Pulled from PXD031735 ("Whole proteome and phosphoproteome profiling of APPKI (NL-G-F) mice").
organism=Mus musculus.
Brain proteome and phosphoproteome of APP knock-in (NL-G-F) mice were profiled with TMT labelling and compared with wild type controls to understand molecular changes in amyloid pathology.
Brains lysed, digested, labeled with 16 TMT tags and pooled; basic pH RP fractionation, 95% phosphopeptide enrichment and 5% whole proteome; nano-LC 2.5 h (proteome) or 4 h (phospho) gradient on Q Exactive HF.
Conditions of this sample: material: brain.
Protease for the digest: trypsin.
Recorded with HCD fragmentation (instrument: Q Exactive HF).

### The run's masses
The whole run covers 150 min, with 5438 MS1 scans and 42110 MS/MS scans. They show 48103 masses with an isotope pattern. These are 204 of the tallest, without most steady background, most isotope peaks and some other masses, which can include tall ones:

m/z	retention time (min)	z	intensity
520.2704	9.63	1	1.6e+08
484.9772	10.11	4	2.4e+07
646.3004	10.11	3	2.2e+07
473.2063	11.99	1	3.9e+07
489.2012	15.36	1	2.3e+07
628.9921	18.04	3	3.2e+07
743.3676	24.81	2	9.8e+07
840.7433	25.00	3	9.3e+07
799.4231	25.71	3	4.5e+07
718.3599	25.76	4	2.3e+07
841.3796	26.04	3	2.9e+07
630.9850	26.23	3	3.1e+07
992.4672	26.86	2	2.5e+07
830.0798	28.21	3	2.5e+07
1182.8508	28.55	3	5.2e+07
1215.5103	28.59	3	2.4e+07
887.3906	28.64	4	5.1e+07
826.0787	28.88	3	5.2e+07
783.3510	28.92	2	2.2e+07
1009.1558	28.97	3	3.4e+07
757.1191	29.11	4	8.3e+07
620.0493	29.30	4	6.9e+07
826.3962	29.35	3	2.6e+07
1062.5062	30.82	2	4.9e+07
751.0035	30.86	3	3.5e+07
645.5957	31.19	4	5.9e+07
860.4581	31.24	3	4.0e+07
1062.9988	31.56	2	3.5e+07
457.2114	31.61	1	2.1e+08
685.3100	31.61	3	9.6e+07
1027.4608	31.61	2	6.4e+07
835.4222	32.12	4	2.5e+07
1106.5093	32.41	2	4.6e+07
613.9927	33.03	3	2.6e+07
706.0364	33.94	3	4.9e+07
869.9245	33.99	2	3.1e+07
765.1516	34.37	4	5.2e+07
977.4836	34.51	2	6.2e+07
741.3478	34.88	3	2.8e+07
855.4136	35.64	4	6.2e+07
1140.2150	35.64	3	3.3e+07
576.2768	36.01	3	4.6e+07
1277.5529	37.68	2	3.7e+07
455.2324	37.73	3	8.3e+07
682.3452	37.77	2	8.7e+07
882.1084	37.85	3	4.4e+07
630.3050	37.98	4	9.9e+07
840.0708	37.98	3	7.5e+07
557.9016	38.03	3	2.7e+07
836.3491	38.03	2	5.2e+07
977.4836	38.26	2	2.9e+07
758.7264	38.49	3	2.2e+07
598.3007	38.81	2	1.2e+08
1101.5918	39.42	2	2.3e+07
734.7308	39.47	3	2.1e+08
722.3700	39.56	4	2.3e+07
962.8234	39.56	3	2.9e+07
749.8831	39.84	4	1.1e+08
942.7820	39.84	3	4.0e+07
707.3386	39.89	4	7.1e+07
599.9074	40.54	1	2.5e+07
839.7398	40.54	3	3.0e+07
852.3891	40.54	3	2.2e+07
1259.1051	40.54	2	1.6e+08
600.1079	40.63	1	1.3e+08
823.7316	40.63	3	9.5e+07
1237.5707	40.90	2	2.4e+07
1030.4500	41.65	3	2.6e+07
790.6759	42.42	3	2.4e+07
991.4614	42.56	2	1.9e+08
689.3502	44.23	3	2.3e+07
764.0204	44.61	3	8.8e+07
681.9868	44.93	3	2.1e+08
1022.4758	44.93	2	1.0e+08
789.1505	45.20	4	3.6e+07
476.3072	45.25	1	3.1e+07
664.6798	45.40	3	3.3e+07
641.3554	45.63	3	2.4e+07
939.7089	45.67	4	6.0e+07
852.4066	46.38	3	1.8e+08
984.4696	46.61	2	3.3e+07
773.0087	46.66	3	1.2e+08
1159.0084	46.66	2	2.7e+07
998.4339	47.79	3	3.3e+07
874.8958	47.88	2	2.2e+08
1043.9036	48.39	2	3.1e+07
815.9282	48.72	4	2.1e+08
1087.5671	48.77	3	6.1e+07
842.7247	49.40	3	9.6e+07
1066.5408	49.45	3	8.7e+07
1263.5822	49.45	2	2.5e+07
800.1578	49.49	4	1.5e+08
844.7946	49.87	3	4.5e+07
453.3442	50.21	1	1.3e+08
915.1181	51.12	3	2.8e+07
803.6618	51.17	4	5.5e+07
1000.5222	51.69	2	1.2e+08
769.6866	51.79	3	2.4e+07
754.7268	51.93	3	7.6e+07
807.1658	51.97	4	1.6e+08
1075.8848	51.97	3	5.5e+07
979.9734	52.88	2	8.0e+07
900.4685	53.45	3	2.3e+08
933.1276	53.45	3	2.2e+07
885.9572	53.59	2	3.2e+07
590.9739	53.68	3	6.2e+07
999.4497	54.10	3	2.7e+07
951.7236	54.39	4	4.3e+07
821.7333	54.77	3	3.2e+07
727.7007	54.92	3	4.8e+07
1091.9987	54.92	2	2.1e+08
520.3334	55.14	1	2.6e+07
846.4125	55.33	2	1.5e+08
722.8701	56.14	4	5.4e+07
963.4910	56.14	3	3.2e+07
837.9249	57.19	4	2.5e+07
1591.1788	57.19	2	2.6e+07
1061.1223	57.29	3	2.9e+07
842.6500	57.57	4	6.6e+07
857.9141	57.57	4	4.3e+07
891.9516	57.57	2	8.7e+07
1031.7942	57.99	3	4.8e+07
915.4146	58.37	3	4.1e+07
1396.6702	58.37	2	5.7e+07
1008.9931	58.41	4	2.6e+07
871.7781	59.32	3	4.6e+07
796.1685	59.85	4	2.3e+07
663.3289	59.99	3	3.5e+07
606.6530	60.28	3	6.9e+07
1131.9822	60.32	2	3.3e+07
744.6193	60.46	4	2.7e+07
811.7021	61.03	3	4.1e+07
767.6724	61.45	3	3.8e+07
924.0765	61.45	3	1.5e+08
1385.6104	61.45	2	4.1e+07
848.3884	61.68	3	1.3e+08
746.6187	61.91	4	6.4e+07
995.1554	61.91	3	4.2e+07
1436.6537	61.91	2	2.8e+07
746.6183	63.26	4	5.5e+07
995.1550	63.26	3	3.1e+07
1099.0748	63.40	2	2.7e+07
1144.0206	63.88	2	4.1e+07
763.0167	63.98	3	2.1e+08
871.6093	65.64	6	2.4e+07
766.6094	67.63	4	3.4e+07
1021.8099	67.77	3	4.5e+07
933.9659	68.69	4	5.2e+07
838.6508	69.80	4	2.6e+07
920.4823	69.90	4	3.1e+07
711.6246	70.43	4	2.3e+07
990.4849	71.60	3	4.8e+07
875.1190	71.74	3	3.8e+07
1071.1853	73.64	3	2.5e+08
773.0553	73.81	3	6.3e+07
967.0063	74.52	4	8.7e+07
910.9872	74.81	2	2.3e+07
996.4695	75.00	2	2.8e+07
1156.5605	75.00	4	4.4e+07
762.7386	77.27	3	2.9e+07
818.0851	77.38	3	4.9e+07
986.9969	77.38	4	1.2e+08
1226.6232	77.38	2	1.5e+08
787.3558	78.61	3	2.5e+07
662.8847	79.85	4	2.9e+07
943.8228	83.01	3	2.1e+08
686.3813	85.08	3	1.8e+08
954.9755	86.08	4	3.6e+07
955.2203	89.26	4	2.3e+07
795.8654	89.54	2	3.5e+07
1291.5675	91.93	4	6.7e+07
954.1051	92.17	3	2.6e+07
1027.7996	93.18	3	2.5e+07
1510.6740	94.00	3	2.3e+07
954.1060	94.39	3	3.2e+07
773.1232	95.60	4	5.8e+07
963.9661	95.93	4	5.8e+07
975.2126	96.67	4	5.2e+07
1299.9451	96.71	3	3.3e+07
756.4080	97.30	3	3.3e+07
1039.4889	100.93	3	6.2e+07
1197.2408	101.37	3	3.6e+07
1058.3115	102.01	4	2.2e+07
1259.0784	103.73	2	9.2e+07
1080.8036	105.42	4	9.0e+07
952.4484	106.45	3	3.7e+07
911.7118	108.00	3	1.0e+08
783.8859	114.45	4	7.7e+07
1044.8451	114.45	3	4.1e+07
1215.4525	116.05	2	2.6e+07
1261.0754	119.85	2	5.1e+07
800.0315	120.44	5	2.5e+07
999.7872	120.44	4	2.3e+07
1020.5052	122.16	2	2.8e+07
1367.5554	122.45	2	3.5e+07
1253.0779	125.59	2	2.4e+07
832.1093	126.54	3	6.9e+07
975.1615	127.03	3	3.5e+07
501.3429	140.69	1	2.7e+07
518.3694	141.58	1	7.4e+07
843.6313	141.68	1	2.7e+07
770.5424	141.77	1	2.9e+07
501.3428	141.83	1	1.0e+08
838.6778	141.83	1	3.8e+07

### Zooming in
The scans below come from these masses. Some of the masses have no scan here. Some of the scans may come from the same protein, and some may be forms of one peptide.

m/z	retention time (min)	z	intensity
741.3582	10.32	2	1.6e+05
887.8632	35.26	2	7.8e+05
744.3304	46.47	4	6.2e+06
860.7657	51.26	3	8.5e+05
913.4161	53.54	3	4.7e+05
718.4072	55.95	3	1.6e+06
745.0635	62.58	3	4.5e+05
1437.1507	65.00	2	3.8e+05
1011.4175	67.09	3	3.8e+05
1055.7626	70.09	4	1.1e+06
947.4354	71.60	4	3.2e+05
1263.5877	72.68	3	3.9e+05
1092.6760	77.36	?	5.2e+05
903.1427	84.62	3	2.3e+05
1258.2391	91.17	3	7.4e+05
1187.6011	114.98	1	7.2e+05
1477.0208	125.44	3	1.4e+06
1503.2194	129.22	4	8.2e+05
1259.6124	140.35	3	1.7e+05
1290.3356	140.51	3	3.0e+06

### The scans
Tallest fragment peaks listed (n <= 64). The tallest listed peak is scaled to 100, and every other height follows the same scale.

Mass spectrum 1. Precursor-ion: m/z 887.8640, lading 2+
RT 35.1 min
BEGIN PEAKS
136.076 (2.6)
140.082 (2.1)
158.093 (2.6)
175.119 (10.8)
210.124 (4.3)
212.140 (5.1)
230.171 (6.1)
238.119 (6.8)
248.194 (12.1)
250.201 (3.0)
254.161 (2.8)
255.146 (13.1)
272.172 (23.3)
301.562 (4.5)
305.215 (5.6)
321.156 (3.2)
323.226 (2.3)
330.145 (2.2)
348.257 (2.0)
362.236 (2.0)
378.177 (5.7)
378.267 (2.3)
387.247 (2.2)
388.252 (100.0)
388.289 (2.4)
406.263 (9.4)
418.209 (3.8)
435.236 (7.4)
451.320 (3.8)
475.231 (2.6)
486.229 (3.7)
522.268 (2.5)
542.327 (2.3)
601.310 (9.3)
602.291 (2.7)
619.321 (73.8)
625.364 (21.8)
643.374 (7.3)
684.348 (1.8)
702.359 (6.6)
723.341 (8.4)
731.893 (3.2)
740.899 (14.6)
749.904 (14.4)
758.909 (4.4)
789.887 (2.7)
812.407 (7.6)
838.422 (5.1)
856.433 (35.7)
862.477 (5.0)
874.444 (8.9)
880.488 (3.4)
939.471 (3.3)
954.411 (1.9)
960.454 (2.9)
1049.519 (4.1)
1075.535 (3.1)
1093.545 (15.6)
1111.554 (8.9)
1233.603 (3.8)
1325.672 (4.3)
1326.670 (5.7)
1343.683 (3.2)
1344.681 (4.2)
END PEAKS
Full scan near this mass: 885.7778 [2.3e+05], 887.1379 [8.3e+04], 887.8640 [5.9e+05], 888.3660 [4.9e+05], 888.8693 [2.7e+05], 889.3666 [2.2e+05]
Suggested sequence: (+304.21)-T(+79.97)PGT(+79.97)PGT(+79.97)PSYPR
P(correct): 98%
Next best: none
Fragment matches:
136.076: imm Y
158.093: y1-NH3
175.119: y1
254.161: y2-H2O
255.146: y2-NH3
272.172: y2
305.215: intact tag
418.209: y3-NH3
435.236: y3
486.229: b1
522.268: y4
542.327: b3-H3PO4
601.310: y5-H2O
602.291: y5-NH3
619.321: y5
702.359: y6-H3PO4
723.341: b4-H3PO4
856.433: y8-H3PO4
954.411: y8

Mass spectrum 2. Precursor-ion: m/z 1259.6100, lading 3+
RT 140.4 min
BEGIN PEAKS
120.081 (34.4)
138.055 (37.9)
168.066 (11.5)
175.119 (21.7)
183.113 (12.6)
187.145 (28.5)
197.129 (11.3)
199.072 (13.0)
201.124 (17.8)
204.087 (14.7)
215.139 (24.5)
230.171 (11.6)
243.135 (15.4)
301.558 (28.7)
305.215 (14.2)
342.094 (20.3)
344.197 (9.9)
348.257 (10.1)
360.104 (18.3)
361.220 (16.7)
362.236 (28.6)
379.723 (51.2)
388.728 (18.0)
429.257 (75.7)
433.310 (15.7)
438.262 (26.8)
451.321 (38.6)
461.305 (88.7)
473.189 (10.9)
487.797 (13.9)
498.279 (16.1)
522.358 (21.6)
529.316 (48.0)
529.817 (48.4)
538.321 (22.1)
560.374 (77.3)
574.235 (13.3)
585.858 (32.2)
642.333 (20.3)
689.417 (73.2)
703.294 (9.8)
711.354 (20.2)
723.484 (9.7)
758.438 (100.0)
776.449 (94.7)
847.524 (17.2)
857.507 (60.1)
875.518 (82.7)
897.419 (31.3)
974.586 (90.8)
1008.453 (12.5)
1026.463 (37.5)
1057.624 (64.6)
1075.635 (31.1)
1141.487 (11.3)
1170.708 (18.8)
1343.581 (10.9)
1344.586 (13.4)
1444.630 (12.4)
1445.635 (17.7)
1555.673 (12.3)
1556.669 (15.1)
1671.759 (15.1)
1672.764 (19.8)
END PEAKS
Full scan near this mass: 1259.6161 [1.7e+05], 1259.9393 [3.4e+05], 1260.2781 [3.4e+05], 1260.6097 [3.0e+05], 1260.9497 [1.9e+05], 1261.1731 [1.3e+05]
Suggested sequence: (+304.21)-GVVESVVTIEDDFITVVQTTTDEGES(+79.97)GSHSVR
P(correct): 95%
Next best: (+304.21)-GVVESVVTIEDDFITVVQTTTDEGESGS(+79.97)HSVR (prob. 5%)
The peaks do not settle the modification site.
Fragment matches under the best match:
120.081: imm F
175.119: y1
183.113: int VT-H2O
187.145: int TI-CO
197.129: int TI-H2O
201.124: int VT
215.139: int TI
243.135: int IE
305.215: intact tag
342.094: int EDD-H2O
344.197: y3-NH3
360.104: int EDD
361.220: y3
362.236: b1
433.310: a2
461.305: b2
473.189: int IEDD
498.279: y4
560.374: b3
642.333: y6
689.417: b4
711.354: y7-H3PO4
758.438: b5-H2O
776.449: b5
847.524: a6
857.507: b6-H2O
875.518: b6
897.419: y9-H3PO4
974.586: b7
1026.463: y10-H3PO4
1057.624: b8-H2O
1075.635: b8
1141.487: y11-H3PO4
1170.708: b9-H2O
1343.581: y13-H3PO4
1344.586: y13-H3PO4 M+1
1444.630: y14-H3PO4
1445.635: y14-H3PO4 M+1
1671.759: y16-H3PO4
1672.764: y16-H3PO4 M+1

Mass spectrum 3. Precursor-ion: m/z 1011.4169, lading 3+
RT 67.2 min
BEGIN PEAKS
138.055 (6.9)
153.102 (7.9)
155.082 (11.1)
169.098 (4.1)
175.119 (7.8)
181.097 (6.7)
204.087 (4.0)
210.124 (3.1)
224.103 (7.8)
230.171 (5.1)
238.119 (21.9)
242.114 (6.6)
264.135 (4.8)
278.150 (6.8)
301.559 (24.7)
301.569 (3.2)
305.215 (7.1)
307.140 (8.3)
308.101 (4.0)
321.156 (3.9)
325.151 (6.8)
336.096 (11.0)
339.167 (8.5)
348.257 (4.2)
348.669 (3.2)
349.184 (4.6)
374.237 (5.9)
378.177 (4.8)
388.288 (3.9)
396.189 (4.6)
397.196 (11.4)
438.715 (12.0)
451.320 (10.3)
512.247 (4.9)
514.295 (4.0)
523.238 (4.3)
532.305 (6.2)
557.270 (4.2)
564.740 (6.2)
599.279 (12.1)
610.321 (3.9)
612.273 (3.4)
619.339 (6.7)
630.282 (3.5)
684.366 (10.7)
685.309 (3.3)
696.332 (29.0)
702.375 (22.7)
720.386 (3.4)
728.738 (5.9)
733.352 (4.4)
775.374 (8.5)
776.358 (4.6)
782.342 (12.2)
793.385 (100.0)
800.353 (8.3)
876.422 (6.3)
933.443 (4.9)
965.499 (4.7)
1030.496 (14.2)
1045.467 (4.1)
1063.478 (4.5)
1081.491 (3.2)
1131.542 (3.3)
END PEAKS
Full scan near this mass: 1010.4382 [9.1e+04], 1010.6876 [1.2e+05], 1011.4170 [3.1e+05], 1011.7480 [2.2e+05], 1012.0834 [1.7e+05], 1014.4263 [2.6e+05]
Suggested sequence: (+304.21)-S(+79.97)GTST(+79.97)PTT(+79.97)PGSTAITPGT(+79.97)PPSYSSR
P(correct): 55%
Next best: (+304.21)-S(+79.97)GTST(+79.97)PT(+79.97)TPGSTAITPGT(+79.97)PPSYSSR (prob. 15%); (+304.21)-S(+79.97)GTST(+79.97)PTTPGS(+79.97)TAITPGT(+79.97)PPSYSSR (prob. 10%); (+304.21)-S(+79.97)GTST(+79.97)PTTPGST(+79.97)AITPGT(+79.97)PPSYSSR (prob. 10%)
The peaks do not settle the modification site.
Fragment matches under the best match:
155.082: int PG
175.119: y1
224.103: int PGS-H2O
242.114: int PGS
305.215: intact tag
336.096: int T(+79.97)PG
348.669: y6(2+)
349.184: y3
397.196: y7(2+)
438.715: y8-H3PO4(2+)
512.247: y4
532.305: b3-H3PO4
564.740: y10(2+)
599.279: y5
612.273: b3-H2O
619.339: b4-H3PO4
630.282: b3
696.332: y6
775.374: y7-H2O
776.358: y7-NH3
793.385: y7
800.353: b5-H3PO4
876.422: y8-H3PO4
933.443: y9-H3PO4
1030.496: y10-H3PO4
1131.542: y11-H3PO4

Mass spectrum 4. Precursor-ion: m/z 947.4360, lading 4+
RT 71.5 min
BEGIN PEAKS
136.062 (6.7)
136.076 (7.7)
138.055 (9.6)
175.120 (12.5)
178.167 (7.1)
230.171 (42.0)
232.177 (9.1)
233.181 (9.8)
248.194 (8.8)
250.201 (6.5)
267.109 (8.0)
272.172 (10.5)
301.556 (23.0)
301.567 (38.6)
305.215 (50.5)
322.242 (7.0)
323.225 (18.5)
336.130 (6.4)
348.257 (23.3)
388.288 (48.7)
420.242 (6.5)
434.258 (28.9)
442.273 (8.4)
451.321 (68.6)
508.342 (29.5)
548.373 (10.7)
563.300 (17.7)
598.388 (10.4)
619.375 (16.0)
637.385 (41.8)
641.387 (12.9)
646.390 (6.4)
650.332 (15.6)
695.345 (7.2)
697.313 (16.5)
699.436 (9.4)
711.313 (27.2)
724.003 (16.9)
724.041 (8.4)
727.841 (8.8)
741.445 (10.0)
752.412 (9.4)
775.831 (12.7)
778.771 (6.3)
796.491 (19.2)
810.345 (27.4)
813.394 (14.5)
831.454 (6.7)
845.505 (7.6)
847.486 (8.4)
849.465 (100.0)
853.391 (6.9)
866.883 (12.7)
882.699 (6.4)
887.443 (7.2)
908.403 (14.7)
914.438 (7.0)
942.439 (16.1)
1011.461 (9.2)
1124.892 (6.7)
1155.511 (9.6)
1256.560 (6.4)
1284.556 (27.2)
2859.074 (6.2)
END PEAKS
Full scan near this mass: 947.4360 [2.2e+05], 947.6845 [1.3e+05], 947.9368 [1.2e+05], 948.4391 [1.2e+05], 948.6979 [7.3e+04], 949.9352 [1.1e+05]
Suggested sequence: (+304.21)-EESYESS(+79.97)GEHESLT(+79.97)M(+15.99)ESLK(+304.21)PDEGK(+304.21)
P(correct): 25%
Next best: (+304.21)-EESYESS(+79.97)GEHES(+79.97)LTM(+15.99)ESLK(+304.21)PDEGK(+304.21) (prob. 25%); (+304.21)-EESYES(+79.97)SGEHESLT(+79.97)M(+15.99)ESLK(+304.21)PDEGK(+304.21) (prob. 20%); (+304.21)-EESYES(+79.97)SGEHES(+79.97)LTM(+15.99)ESLK(+304.21)PDEGK(+304.21) (prob. 20%)
The peaks do not settle the modification site.
Fragment matches under the best match:
136.076: imm Y
267.109: int EH
305.215: intact tag
434.258: b1
451.321: y1
508.342: y2
563.300: b2
619.375: y3-H2O
637.385: y3
641.387: y6(2+)
650.332: b3
711.313: b10-H3PO4(2+)
741.445: y8(2+)
752.412: y4
775.831: b11-H3PO4(2+)
813.394: b4
831.454: y5-H2O
849.465: y5
914.438: a5
942.439: b5
1011.461: b6-H2O
1155.511: b8-H3PO4
1284.556: b9-H3PO4

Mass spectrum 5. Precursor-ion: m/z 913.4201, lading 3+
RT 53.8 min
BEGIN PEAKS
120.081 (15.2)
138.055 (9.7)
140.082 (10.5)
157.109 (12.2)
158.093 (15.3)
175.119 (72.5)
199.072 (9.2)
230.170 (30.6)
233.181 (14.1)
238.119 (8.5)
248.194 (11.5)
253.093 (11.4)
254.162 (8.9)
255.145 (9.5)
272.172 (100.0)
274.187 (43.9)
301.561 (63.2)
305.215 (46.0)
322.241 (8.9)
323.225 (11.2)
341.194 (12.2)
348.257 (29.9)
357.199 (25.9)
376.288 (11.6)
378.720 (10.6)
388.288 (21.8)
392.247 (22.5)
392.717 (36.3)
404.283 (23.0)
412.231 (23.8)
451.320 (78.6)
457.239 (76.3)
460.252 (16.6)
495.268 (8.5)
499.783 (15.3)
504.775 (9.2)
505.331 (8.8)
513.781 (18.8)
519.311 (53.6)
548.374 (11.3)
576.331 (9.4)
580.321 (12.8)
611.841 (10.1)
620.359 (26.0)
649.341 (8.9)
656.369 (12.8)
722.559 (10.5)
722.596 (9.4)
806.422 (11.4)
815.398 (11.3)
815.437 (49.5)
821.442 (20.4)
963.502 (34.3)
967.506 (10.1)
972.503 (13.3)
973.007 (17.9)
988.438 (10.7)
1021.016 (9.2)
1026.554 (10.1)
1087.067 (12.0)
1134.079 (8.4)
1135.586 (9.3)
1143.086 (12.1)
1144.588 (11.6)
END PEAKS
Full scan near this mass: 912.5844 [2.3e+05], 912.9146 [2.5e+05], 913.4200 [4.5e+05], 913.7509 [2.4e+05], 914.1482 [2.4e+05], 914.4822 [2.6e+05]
Suggested sequence: (+304.21)-VDHGAEIIT(+79.97)QS(+79.97)PSRSSVAS(+79.97)PR
P(correct): 20%
Next best: (+304.21)-VDHGAEIIT(+79.97)QSPSRS(+79.97)SVAS(+79.97)PR (prob. 15%); (+304.21)-VDHGAEIIT(+79.97)QSPS(+79.97)RSSVAS(+79.97)PR (prob. 15%); (+304.21)-VDHGAEIIT(+79.97)QSPSRSS(+79.97)VAS(+79.97)PR (prob. 10%); anything else (prob. 40%)
The peaks do not settle the modification site.
Fragment matches under the best match:
157.109: y1-H2O
158.093: y1-NH3
175.119: y1
254.162: y2-H2O
255.145: y2-NH3
272.172: y2
305.215: intact tag
341.194: y3-H3PO4
357.199: b4(2+)
376.288: a1
392.717: b5(2+)
404.283: b1
412.231: y4-H3PO4
457.239: b6(2+)
504.775: b7-H2O(2+)
513.781: b7(2+)
519.311: b2
611.841: b9-H3PO4(2+)
656.369: b3
1026.554: b7

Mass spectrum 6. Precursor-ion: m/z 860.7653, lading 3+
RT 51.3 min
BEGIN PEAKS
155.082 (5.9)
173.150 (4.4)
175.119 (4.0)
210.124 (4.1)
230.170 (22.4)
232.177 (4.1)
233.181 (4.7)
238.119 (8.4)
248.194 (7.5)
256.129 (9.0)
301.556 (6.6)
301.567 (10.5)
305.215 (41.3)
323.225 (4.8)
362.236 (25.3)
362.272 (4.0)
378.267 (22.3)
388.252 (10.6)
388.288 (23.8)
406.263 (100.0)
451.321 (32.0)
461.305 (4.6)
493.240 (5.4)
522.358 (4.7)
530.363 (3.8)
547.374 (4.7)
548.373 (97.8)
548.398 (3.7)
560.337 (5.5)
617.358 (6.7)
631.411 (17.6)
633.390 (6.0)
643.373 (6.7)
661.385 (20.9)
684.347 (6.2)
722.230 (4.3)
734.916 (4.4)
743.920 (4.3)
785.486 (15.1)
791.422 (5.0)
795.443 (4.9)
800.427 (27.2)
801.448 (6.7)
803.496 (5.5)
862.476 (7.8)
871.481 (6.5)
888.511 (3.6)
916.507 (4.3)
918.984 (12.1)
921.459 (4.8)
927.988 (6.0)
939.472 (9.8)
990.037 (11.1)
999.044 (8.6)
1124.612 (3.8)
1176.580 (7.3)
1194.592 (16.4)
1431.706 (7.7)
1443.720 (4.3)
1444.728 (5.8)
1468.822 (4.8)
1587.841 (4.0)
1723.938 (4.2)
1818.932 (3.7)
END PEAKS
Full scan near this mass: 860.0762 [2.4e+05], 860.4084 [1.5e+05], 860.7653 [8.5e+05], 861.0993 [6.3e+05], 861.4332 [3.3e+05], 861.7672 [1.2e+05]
Suggested sequence: (+304.21)-TPGTPGTPSYPRT(+79.97)PGT(+79.97)PK(+304.21)
P(correct): 60%
Next best: (+304.21)-TPGTPGT(+79.97)PSYPRTPGT(+79.97)PK(+304.21) (prob. 15%); (+304.21)-TPGTPGTPS(+79.97)YPRTPGT(+79.97)PK(+304.21) (prob. 5%); anything else (prob. 20%)
The peaks do not settle the modification site.
Fragment matches under the best match:
155.082: int PG
238.119: int PGT-H2O
256.129: int PGT
305.215: intact tag
378.267: a1
406.263: b1
451.321: y1
530.363: y2-H2O
548.373: y2
560.337: b3
631.411: y3-H3PO4
633.390: a4
643.373: b4-H2O
661.385: b4
785.486: y5-H3PO4
800.427: b13-H3PO4(2+)
888.511: a7
916.507: b7

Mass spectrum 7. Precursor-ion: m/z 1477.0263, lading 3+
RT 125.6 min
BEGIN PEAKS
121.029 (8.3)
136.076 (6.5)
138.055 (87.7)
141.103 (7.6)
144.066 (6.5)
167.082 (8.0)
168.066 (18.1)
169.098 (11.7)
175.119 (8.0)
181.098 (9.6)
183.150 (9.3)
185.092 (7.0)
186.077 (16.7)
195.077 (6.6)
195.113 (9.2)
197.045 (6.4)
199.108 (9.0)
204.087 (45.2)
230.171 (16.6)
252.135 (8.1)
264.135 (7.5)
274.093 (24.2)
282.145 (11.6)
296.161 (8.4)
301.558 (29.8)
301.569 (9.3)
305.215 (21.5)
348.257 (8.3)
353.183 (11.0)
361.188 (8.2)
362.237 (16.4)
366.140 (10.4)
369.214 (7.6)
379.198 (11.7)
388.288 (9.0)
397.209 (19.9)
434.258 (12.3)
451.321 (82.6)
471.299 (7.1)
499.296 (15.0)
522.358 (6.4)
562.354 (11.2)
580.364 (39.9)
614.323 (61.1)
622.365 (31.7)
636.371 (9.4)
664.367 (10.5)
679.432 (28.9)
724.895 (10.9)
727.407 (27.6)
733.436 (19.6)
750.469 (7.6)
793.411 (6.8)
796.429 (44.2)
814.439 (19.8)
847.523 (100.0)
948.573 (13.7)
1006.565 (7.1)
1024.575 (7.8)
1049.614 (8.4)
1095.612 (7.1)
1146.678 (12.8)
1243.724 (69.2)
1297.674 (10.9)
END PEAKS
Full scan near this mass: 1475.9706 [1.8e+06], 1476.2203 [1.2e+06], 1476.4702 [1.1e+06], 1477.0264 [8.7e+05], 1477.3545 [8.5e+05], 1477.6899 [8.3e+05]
Suggested sequence: (+304.21)-GHDLSPLASDILTNTS(+79.97)GS(+79.97)M(+15.99)DEGDDYLPPTTPAVEK(+304.21) picked at isotope +1
P(correct): 15%
Next best: (+304.21)-GHDLSPLASDILT(+79.97)NTS(+79.97)GSM(+15.99)DEGDDYLPPTTPAVEK(+304.21) picked at isotope +1 (prob. 15%); (+304.21)-GHDLSPLASDILT(+79.97)NTSGS(+79.97)M(+15.99)DEGDDYLPPTTPAVEK(+304.21) picked at isotope +1 (prob. 10%); (+304.21)-GHDLSPLASDILTNT(+79.97)S(+79.97)GSM(+15.99)DEGDDYLPPTTPAVEK(+304.21) picked at isotope +1 (prob. 10%); anything else (prob. 50%)
The peaks do not settle the modification site.
Fragment matches under the best match:
136.076: imm Y
141.103: int PA-CO
167.082: int SP-H2O
169.098: int PA
181.098: int PT-H2O
185.092: int SP
195.113: int PP
199.108: int PT
296.161: int PPT
305.215: intact tag
362.237: b1
369.214: int SPLA
397.209: int PPTT
451.321: y1
471.299: a2
499.296: b2
562.354: y2-H2O
580.364: y2
614.323: b3
622.365: y9(2+)
679.432: y3
727.407: b4
733.436: y4-NH3
750.469: y4
796.429: b5-H2O
814.439: b5
847.523: y5
948.573: y6
1006.565: b7-H2O
1024.575: b7
1049.614: y7
1095.612: b8
1146.678: y8
1243.724: y9
1297.674: b10

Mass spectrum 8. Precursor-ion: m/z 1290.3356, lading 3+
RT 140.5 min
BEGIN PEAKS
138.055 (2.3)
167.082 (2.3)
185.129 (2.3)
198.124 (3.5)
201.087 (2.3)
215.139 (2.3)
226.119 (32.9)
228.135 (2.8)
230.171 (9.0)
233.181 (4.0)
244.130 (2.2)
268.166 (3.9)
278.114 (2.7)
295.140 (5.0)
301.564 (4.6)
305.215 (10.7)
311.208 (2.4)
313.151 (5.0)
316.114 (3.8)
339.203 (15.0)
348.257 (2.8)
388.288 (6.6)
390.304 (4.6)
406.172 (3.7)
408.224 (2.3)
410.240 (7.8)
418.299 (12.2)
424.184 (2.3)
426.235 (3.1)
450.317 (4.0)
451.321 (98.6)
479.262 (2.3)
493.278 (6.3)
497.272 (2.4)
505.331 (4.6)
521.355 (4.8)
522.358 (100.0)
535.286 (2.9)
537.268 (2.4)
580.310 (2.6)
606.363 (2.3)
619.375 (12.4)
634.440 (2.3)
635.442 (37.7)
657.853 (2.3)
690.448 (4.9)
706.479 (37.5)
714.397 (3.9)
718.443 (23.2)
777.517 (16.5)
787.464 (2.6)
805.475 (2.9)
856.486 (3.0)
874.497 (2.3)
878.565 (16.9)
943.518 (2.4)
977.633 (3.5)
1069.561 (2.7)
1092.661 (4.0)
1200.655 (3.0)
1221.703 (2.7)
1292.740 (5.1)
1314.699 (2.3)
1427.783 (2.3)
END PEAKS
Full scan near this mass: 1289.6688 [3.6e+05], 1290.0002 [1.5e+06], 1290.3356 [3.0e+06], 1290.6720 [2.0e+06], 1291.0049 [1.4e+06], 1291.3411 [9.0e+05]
Suggested sequence: (+304.21)-LSNVSS(+79.97)SGSINLLES(+79.97)PQLATLAEDVTAALAK(+304.21) picked at isotope +1
P(correct): 30%
Next best: (+304.21)-LSNVSSS(+79.97)GSINLLES(+79.97)PQLATLAEDVTAALAK(+304.21) picked at isotope +1 (prob. 25%); (+304.21)-LSNVSSSGS(+79.97)INLLES(+79.97)PQLATLAEDVTAALAK(+304.21) picked at isotope +1 (prob. 10%); (+304.21)-LSNVSS(+79.97)SGSINLLESPQLAT(+79.97)LAEDVTAALAK(+304.21) picked at isotope +1 (prob. 5%); anything else (prob. 30%)
The peaks do not settle the modification site.
Fragment matches under the best match:
185.129: int LA
198.124: int PQ-CO
201.087: int AE
215.139: int TL
226.119: int PQ
228.135: int IN
244.130: int TAA
305.215: intact tag
316.114: int AED
339.203: int PQL
390.304: a1
410.240: int PQLA
418.299: b1
451.321: y1
505.331: b2
522.358: y2
619.375: b3
635.442: y3
690.448: a4
706.479: y4
718.443: b4
777.517: y5
787.464: b5-H2O
805.475: b5
874.497: b6-H3PO4
878.565: y6
977.633: y7
1092.661: y8
1221.703: y9
1292.740: y10

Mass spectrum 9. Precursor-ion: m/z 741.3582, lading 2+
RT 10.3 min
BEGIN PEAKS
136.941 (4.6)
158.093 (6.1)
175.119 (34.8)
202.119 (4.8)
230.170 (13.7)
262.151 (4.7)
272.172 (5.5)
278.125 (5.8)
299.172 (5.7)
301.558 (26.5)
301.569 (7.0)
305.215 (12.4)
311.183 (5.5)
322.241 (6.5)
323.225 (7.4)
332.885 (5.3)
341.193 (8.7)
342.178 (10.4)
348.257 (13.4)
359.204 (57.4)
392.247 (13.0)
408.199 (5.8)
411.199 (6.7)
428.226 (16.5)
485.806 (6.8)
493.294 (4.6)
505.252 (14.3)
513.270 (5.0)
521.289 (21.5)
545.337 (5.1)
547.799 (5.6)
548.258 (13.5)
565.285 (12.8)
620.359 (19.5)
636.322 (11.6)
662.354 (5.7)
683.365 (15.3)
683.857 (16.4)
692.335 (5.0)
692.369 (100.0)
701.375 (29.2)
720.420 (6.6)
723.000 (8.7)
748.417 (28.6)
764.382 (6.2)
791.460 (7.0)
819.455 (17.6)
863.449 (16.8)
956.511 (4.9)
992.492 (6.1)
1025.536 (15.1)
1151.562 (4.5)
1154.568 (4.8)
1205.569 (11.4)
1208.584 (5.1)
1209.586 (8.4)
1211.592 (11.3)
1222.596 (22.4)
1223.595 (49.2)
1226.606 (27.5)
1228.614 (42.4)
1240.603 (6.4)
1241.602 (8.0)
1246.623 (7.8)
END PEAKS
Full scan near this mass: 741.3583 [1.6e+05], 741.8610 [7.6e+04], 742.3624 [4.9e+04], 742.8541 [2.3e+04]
Suggested sequence: (+304.21)-SEVQAHS(+79.97)PSR
P(correct): 99%
Next best: none
Fragment matches:
158.093: y1-NH3
175.119: y1
262.151: y2
299.172: int VQA
305.215: intact tag
341.193: y3-H2O
342.178: y3-NH3
359.204: y3
392.247: b1
428.226: y4-H3PO4
493.294: a2
513.270: b7-H3PO4(2+)
521.289: b2
565.285: y5-H3PO4
620.359: b3
636.322: y6-H3PO4
692.369: parent-H3PO4(2+)
720.420: a4
748.417: b4
764.382: y7-H3PO4
791.460: a5
819.455: b5
863.449: y8-H3PO4
956.511: b6
992.492: y9-H3PO4
1025.536: b7-H3PO4

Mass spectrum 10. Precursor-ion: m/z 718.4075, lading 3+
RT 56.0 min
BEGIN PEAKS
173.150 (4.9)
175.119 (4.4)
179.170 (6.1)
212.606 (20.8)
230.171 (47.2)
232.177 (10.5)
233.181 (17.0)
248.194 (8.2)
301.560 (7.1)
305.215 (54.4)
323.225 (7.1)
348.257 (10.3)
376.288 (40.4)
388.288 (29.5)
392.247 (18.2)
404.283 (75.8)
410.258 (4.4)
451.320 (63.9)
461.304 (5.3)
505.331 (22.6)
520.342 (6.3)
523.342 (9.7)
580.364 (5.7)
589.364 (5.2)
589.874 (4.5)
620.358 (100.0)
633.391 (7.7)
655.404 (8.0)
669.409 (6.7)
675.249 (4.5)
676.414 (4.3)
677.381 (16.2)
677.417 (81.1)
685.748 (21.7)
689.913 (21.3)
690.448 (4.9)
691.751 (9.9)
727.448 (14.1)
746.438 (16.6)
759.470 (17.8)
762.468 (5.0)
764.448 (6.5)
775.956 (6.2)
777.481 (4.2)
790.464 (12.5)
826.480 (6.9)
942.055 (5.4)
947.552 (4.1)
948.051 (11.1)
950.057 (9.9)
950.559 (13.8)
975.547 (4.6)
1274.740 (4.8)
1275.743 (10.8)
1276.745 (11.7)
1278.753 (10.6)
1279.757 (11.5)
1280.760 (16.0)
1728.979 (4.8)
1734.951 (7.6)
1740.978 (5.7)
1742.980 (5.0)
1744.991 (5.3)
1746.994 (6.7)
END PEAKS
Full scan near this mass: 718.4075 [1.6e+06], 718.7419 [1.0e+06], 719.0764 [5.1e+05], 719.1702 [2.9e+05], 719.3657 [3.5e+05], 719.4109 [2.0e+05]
Suggested sequence: (+304.21)-VTDGISK(+304.21)S(+79.97)PEK(+304.21)
P(correct): 98%
Next best: none
Fragment matches:
305.215: intact tag
376.288: a1
404.283: b1
451.320: y1
505.331: b2
520.342: int SK(+304.21)
580.364: y2
589.874: y5-H3PO4(2+)
620.358: b3
633.391: y6-H3PO4(2+)
655.404: b7(2+)
677.381: b4
677.417: y3
685.748: parent-H3PO4(3+)
689.913: b8-H3PO4(2+)
690.448: int GISK(+304.21)
746.438: y4-H3PO4
762.468: a5
775.956: y9-H3PO4(2+)
790.464: b5
826.480: y10-H3PO4(2+)

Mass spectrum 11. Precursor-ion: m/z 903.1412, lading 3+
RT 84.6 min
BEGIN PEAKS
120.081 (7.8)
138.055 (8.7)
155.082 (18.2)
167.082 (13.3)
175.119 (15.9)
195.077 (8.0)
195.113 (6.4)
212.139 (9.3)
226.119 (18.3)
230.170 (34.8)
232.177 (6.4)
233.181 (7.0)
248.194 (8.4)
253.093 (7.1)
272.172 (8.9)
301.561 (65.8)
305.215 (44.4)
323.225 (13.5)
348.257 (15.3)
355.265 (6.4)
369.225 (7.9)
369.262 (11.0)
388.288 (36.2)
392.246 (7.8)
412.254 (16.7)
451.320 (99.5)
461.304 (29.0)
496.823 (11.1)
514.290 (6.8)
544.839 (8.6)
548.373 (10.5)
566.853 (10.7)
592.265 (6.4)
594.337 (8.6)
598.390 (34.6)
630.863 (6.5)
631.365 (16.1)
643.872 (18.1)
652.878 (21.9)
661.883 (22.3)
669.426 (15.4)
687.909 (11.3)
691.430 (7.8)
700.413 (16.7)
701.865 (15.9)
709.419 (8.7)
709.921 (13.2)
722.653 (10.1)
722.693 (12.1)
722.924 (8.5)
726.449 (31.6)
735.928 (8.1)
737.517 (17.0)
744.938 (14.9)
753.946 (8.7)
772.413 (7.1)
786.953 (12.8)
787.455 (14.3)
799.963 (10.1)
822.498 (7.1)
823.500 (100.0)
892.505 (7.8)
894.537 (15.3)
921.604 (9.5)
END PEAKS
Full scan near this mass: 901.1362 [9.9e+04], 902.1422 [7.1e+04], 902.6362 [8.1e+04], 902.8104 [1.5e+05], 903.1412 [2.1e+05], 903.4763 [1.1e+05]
Suggested sequence: (+304.21)-K(+304.21)TT(+79.97)AAS(+79.97)GDLAQAPGAFK(+304.21) picked at isotope +1
P(correct): 80%
Next best: (+304.21)-K(+304.21)T(+79.97)TAAS(+79.97)GDLAQAPGAFK(+304.21) picked at isotope +1 (prob. 15%)
The peaks do not settle the modification site.
Fragment matches under the best match:
120.081: imm F
226.119: int APG
305.215: intact tag
369.262: b1(2+)
412.254: y5(2+)
451.320: y1
461.304: b3-H3PO4(2+)
496.823: b4-H3PO4(2+)
598.390: y2
669.426: y3
701.865: b8-H3PO4(2+)
709.419: y4-NH3
726.449: y4
737.517: b1
823.500: y5
894.537: y6
921.604: b3-H3PO4

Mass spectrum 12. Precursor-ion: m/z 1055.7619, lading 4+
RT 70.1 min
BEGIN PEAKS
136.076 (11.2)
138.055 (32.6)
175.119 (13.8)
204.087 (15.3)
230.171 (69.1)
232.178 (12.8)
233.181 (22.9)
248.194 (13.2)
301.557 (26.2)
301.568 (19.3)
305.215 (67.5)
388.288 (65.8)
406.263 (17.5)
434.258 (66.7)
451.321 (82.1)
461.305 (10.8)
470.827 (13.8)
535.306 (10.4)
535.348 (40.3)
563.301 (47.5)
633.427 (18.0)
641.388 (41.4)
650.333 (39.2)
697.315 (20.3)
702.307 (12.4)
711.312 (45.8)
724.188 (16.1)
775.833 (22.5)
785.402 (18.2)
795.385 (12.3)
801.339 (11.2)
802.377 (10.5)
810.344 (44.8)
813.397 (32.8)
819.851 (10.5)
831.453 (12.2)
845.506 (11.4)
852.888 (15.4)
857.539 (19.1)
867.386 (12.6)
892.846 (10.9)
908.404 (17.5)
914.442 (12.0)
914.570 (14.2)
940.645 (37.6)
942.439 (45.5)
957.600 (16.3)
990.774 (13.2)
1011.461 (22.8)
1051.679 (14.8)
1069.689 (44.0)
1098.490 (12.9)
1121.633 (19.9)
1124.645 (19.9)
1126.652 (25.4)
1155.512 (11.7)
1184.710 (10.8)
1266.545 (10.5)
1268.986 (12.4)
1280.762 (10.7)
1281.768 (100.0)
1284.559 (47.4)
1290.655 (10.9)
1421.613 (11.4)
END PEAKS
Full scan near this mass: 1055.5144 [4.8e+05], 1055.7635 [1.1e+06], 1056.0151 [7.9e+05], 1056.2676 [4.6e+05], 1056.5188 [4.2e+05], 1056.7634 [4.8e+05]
Suggested sequence: (+304.21)-EESYES(+79.97)SGEHESLT(+79.97)M(+15.99)ESLK(+304.21)PDEGK(+304.21)K(+304.21) picked at isotope +1
P(correct): 30%
Next best: (+304.21)-EESYES(+79.97)SGEHES(+79.97)LTM(+15.99)ESLK(+304.21)PDEGK(+304.21)K(+304.21) picked at isotope +1 (prob. 25%); (+304.21)-EESYESS(+79.97)GEHESLT(+79.97)M(+15.99)ESLK(+304.21)PDEGK(+304.21)K(+304.21) picked at isotope +1 (prob. 20%); (+304.21)-EESYESS(+79.97)GEHES(+79.97)LTM(+15.99)ESLK(+304.21)PDEGK(+304.21)K(+304.21) picked at isotope +1 (prob. 15%)
The peaks do not settle the modification site.
Fragment matches under the best match:
136.076: imm Y
305.215: intact tag
406.263: a1
434.258: b1
451.321: y1
470.827: y3(2+)
535.306: a2
535.348: y4(2+)
563.301: b2
633.427: int SLK(+304.21)
641.388: y6(2+)
650.333: b3
711.312: b10-H3PO4(2+)
775.833: b11-H3PO4(2+)
785.402: a4
795.385: b4-H2O
813.397: b4
831.453: int PDEGK(+304.21)
857.539: y7(2+)
914.442: a5
940.645: y3
942.439: b5
957.600: y9(2+)
1011.461: b6-H3PO4
1051.679: y4-H2O
1069.689: y4
1098.490: b7-H3PO4
1155.512: b8-H3PO4
1184.710: y5
1281.768: y6
1284.559: b9-H3PO4
1421.613: b10-H3PO4

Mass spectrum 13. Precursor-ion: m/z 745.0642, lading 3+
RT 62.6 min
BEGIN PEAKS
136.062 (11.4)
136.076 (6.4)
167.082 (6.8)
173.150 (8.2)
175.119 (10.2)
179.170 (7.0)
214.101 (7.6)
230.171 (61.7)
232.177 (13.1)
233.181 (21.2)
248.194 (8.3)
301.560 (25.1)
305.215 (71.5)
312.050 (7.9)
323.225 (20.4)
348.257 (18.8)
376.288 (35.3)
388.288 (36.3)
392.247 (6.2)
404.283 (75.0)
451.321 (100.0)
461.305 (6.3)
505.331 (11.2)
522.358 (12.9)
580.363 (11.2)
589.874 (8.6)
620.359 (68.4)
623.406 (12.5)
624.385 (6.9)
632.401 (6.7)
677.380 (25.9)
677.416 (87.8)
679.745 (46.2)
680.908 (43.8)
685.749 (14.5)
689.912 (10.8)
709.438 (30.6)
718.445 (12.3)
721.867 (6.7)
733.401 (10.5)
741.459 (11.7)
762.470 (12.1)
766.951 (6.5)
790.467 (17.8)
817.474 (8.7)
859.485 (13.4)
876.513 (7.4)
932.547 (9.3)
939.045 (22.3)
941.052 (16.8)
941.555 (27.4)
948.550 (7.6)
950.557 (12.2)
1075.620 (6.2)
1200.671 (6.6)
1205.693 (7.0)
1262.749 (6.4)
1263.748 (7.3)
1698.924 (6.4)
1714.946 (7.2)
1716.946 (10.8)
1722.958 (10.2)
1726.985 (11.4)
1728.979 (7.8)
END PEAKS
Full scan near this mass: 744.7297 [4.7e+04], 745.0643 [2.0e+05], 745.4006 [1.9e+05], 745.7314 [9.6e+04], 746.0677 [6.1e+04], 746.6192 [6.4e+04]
Compared with scan 10, the neutral mass is about 79.97 Da heavier. Recurring here: scan 10's b1, b2, b3, b4, b5, y1, y2 and y3.
Suggested sequence: (+304.21)-VTDGIS(+79.97)K(+304.21)S(+79.97)PEK(+304.21)
P(correct): 99%
Next best: none
Fragment matches:
305.215: intact tag
376.288: a1
404.283: b1
451.321: y1
505.331: b2
580.363: y2
589.874: y5-H3PO4(2+)
620.359: b3
677.380: b4
677.416: y3
762.470: a5
790.467: b5
859.485: b6-H3PO4

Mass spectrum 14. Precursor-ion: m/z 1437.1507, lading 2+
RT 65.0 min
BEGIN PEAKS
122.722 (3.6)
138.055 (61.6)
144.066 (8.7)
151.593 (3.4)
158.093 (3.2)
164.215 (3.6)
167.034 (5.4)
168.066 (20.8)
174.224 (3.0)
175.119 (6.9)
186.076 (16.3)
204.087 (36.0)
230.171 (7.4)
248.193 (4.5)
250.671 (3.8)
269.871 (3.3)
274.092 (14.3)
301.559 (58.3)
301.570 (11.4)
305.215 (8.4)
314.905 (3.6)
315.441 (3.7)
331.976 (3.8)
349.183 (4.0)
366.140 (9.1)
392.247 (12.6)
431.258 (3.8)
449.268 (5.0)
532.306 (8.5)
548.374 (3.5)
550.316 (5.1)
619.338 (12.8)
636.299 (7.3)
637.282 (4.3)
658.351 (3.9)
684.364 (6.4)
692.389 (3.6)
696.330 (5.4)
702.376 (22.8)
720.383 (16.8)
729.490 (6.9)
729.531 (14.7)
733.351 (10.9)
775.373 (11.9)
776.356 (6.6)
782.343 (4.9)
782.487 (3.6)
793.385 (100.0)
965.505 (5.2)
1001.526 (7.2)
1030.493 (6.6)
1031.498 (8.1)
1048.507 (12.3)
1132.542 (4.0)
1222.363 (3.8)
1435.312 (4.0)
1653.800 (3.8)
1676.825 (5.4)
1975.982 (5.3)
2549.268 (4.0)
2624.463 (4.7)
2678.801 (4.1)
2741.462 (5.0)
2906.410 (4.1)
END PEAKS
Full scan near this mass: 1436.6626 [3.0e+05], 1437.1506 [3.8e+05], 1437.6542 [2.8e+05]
Suggested sequence: (+304.21)-SGTS(+79.97)TPTTPGSTAIT(+79.97)PGTPPSYSSR picked at isotope +1
P(correct): 20%
Next best: (+304.21)-SGTST(+79.97)PTTPGSTAIT(+79.97)PGTPPSYSSR picked at isotope +1 (prob. 15%); (+304.21)-SGTS(+79.97)TPTT(+79.97)PGSTAITPGTPPSYSSR picked at isotope +1 (prob. 10%); (+304.21)-SGTST(+79.97)PTT(+79.97)PGSTAITPGTPPSYSSR picked at isotope +1 (prob. 5%); anything else (prob. 50%)
The peaks do not settle the modification site.
Fragment matches under the best match:
158.093: y1-NH3
175.119: y1
305.215: intact tag
349.183: y3
366.140: int AIT(+79.97)
392.247: b1
431.258: b2-H2O
449.268: b2
532.306: b3-H2O
550.316: b3
619.338: b4-H3PO4
696.330: y6
720.383: b5-H3PO4
775.373: y7-H2O
776.356: y7-NH3
793.385: y7
1030.493: y10-H2O
1031.498: y10-H2O M+1
1048.507: y10

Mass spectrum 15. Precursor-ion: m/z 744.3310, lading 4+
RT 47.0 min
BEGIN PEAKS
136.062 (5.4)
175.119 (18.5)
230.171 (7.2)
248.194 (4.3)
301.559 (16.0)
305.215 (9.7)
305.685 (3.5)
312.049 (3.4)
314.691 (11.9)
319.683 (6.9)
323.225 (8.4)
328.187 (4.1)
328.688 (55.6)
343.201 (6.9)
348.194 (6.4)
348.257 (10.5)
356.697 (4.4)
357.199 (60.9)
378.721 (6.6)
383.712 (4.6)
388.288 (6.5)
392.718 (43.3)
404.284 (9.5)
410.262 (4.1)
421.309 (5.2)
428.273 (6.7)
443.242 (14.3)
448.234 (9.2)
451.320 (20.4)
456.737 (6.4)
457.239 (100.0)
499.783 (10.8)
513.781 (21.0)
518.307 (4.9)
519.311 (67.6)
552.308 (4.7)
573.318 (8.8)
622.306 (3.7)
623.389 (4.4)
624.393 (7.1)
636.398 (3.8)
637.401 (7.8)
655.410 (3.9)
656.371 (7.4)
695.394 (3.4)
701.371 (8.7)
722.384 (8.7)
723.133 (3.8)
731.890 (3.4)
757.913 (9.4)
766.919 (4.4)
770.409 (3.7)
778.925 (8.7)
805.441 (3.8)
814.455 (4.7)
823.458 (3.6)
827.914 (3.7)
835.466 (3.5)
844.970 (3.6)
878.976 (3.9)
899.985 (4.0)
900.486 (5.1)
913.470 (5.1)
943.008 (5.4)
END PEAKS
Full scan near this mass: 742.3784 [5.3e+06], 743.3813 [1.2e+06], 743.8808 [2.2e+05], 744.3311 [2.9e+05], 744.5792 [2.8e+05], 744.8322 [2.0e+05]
Suggested sequence: (+304.21)-VDHGAEIITQS(+79.97)PSRS(+79.97)S(+79.97)VAS(+79.97)PRR
P(correct): 15%
Next best: (+304.21)-VDHGAEIITQS(+79.97)PS(+79.97)RS(+79.97)SVAS(+79.97)PRR (prob. 15%); (+304.21)-VDHGAEIITQS(+79.97)PS(+79.97)RSS(+79.97)VAS(+79.97)PRR (prob. 10%); (+304.21)-VDHGAEIIT(+79.97)QS(+79.97)PSRS(+79.97)SVAS(+79.97)PRR (prob. 10%); anything else (prob. 50%)
The peaks do not settle the modification site.
Fragment matches under the best match:
175.119: y1
305.215: intact tag
319.683: b3-H2O(2+)
328.688: b3(2+)
343.201: int ITQ
348.194: b4-H2O(2+)
357.199: b4(2+)
383.712: b5-H2O(2+)
392.718: b5(2+)
404.284: b1
410.262: y3-H2O
428.273: y3
448.234: b6-H2O(2+)
457.239: b6(2+)
513.781: b7(2+)
519.311: b2
656.371: b3
913.470: b6

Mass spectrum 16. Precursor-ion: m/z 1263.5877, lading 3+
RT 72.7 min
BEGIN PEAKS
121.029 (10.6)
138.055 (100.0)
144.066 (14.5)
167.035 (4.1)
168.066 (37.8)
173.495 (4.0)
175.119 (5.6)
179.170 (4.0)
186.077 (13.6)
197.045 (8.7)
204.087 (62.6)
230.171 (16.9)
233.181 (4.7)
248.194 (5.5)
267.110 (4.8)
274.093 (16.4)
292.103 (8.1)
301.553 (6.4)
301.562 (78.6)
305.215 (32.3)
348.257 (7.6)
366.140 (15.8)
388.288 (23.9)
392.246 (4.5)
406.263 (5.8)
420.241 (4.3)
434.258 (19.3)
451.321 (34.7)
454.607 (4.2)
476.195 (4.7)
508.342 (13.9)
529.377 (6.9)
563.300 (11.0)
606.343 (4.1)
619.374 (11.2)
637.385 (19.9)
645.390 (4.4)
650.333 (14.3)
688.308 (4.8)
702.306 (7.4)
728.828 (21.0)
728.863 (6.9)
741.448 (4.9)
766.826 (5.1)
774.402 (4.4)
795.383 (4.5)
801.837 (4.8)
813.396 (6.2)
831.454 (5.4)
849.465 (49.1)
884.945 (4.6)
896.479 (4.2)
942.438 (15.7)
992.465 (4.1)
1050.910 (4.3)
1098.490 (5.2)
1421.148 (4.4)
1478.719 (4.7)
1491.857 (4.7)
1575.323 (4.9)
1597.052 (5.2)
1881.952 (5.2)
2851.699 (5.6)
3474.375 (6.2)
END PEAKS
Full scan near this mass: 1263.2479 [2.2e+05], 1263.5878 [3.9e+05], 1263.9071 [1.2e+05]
Suggested sequence: (+304.21)-EESYES(+79.97)SGEHES(+79.97)LTM(+15.99)ESLK(+304.21)PDEGK(+304.21) picked at isotope +2
P(correct): 25%
Next best: (+304.21)-EESYESS(+79.97)GEHES(+79.97)LTM(+15.99)ESLK(+304.21)PDEGK(+304.21) picked at isotope +2 (prob. 20%); (+304.21)-EESYES(+79.97)SGEHESLT(+79.97)M(+15.99)ESLK(+304.21)PDEGK(+304.21) picked at isotope +2 (prob. 15%); (+304.21)-EESYESS(+79.97)GEHESLT(+79.97)M(+15.99)ESLK(+304.21)PDEGK(+304.21) picked at isotope +2 (prob. 10%); anything else (prob. 30%)
The peaks do not settle the modification site.
Fragment matches under the best match:
305.215: intact tag
406.263: a1
434.258: b1
451.321: y1
508.342: y2
563.300: b2
619.374: y3-H2O
637.385: y3
645.390: int K(+304.21)PD
650.333: b3
741.448: y8(2+)
795.383: b4-H2O
813.396: b4
831.454: y5-H2O
849.465: y5
942.438: b5
1098.490: b7-H3PO4

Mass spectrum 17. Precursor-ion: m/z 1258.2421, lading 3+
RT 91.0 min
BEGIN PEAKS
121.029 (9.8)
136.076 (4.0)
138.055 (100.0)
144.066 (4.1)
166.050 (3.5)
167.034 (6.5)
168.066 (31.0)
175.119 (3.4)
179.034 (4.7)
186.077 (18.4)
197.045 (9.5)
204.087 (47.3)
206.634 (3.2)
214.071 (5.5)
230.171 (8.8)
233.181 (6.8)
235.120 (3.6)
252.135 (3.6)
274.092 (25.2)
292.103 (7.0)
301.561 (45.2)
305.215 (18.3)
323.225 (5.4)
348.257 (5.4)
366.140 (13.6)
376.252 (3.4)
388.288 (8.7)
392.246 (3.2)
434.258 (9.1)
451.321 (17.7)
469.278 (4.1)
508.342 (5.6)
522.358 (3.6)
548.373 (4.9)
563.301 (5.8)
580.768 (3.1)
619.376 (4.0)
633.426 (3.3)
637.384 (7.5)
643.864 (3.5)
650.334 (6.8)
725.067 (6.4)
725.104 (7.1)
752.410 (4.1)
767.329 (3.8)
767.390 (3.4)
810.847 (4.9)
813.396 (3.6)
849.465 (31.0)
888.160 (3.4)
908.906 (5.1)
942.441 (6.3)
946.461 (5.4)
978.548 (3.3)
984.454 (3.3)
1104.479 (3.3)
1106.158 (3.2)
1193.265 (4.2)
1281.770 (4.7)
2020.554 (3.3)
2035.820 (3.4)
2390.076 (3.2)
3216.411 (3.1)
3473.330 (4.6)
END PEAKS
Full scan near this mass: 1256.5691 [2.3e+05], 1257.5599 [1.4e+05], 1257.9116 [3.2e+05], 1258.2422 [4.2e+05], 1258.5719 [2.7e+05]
Suggested sequence: (+304.21)-EESYES(+79.97)SGEHES(+79.97)LTMESLK(+304.21)PDEGK(+304.21) picked at isotope +2
P(correct): 30%
Next best: (+304.21)-EESYES(+79.97)S(+79.97)GEHESLTMESLK(+304.21)PDEGK(+304.21) picked at isotope +2 (prob. 25%); (+304.21)-EESYESS(+79.97)GEHES(+79.97)LTMESLK(+304.21)PDEGK(+304.21) picked at isotope +2 (prob. 20%); (+304.21)-EESYES(+79.97)SGEHESLTMES(+79.97)LK(+304.21)PDEGK(+304.21) picked at isotope +2 (prob. 5%); anything else (prob. 20%)
The peaks do not settle the modification site.
Fragment matches under the best match:
136.076: imm Y
305.215: intact tag
434.258: b1
451.321: y1
508.342: y2
563.301: b2
619.376: y3-H2O
637.384: y3
650.334: b3
752.410: y4
813.396: b4
849.465: y5
942.441: b5
978.548: y12(2+)
1281.770: y6

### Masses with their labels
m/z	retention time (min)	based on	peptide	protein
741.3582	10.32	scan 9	(+304.21)-SEVQAHS(+79.97)PSR	Map2
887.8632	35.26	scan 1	(+304.21)-T(+79.97)PGT(+79.97)PGT(+79.97)PSYPR	Map2
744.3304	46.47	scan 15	(+304.21)-VDHGAEIITQS(+79.97)PSRS(+79.97)S(+79.97)VAS(+79.97)PRR (only a guess)	Map2, if the peptide is right
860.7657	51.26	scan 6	(+304.21)-TPGTPGTPSYPRT(+79.97)PGT(+79.97)PK(+304.21) (site uncertain)	Map2
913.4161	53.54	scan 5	(+304.21)-VDHGAEIIT(+79.97)QS(+79.97)PSRSSVAS(+79.97)PR (only a guess)	Map2, if the peptide is right
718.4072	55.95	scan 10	(+304.21)-VTDGISK(+304.21)S(+79.97)PEK(+304.21)	Map2
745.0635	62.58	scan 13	(+304.21)-VTDGIS(+79.97)K(+304.21)S(+79.97)PEK(+304.21)	Map2
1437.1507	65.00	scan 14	(+304.21)-SGTS(+79.97)TPTTPGSTAIT(+79.97)PGTPPSYSSR picked at isotope +1 (only a guess)	Map2, if the peptide is right
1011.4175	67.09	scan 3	(+304.21)-S(+79.97)GTST(+79.97)PTT(+79.97)PGSTAITPGT(+79.97)PPSYSSR (site uncertain)	Map2
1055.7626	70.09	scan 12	(+304.21)-EESYES(+79.97)SGEHESLT(+79.97)M(+15.99)ESLK(+304.21)PDEGK(+304.21)K(+304.21) picked at isotope +1 (site uncertain)	Map2
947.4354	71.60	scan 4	(+304.21)-EESYESS(+79.97)GEHESLT(+79.97)M(+15.99)ESLK(+304.21)PDEGK(+304.21) (site uncertain)	Map2
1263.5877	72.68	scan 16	(+304.21)-EESYES(+79.97)SGEHES(+79.97)LTM(+15.99)ESLK(+304.21)PDEGK(+304.21) picked at isotope +2 (only a guess)	Map2, if the peptide is right
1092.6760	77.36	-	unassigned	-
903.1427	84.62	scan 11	(+304.21)-K(+304.21)TT(+79.97)AAS(+79.97)GDLAQAPGAFK(+304.21) picked at isotope +1 (site uncertain)	Map2
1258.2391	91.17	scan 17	(+304.21)-EESYES(+79.97)SGEHES(+79.97)LTMESLK(+304.21)PDEGK(+304.21) picked at isotope +2 (only a guess)	Map2, if the peptide is right
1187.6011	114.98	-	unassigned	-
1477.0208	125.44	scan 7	(+304.21)-GHDLSPLASDILTNTS(+79.97)GS(+79.97)M(+15.99)DEGDDYLPPTTPAVEK(+304.21) picked at isotope +1 (only a guess)	Map2, if the peptide is right
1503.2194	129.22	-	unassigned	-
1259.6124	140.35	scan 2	(+304.21)-GVVESVVTIEDDFITVVQTTTDEGES(+79.97)GSHSVR (site uncertain)	Map2
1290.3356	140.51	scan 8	(+304.21)-LSNVSS(+79.97)SGSINLLES(+79.97)PQLATLAEDVTAALAK(+304.21) picked at isotope +1 (only a guess)	Map2, if the peptide is right

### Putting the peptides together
- Scans 1, 2, 3, 4, 6, 9, 10, 11, 12 and 13: 9 peptides of Microtubule-associated protein 2 (Map2, P20357). These scans cover residues 1134-1158, 1285-1316, 1479-1488, 1510-1526, 1532-1542 and 1592-1634 of its 1828 residues. Scans 5, 7, 8, 14, 15, 16 and 17 may belong here too.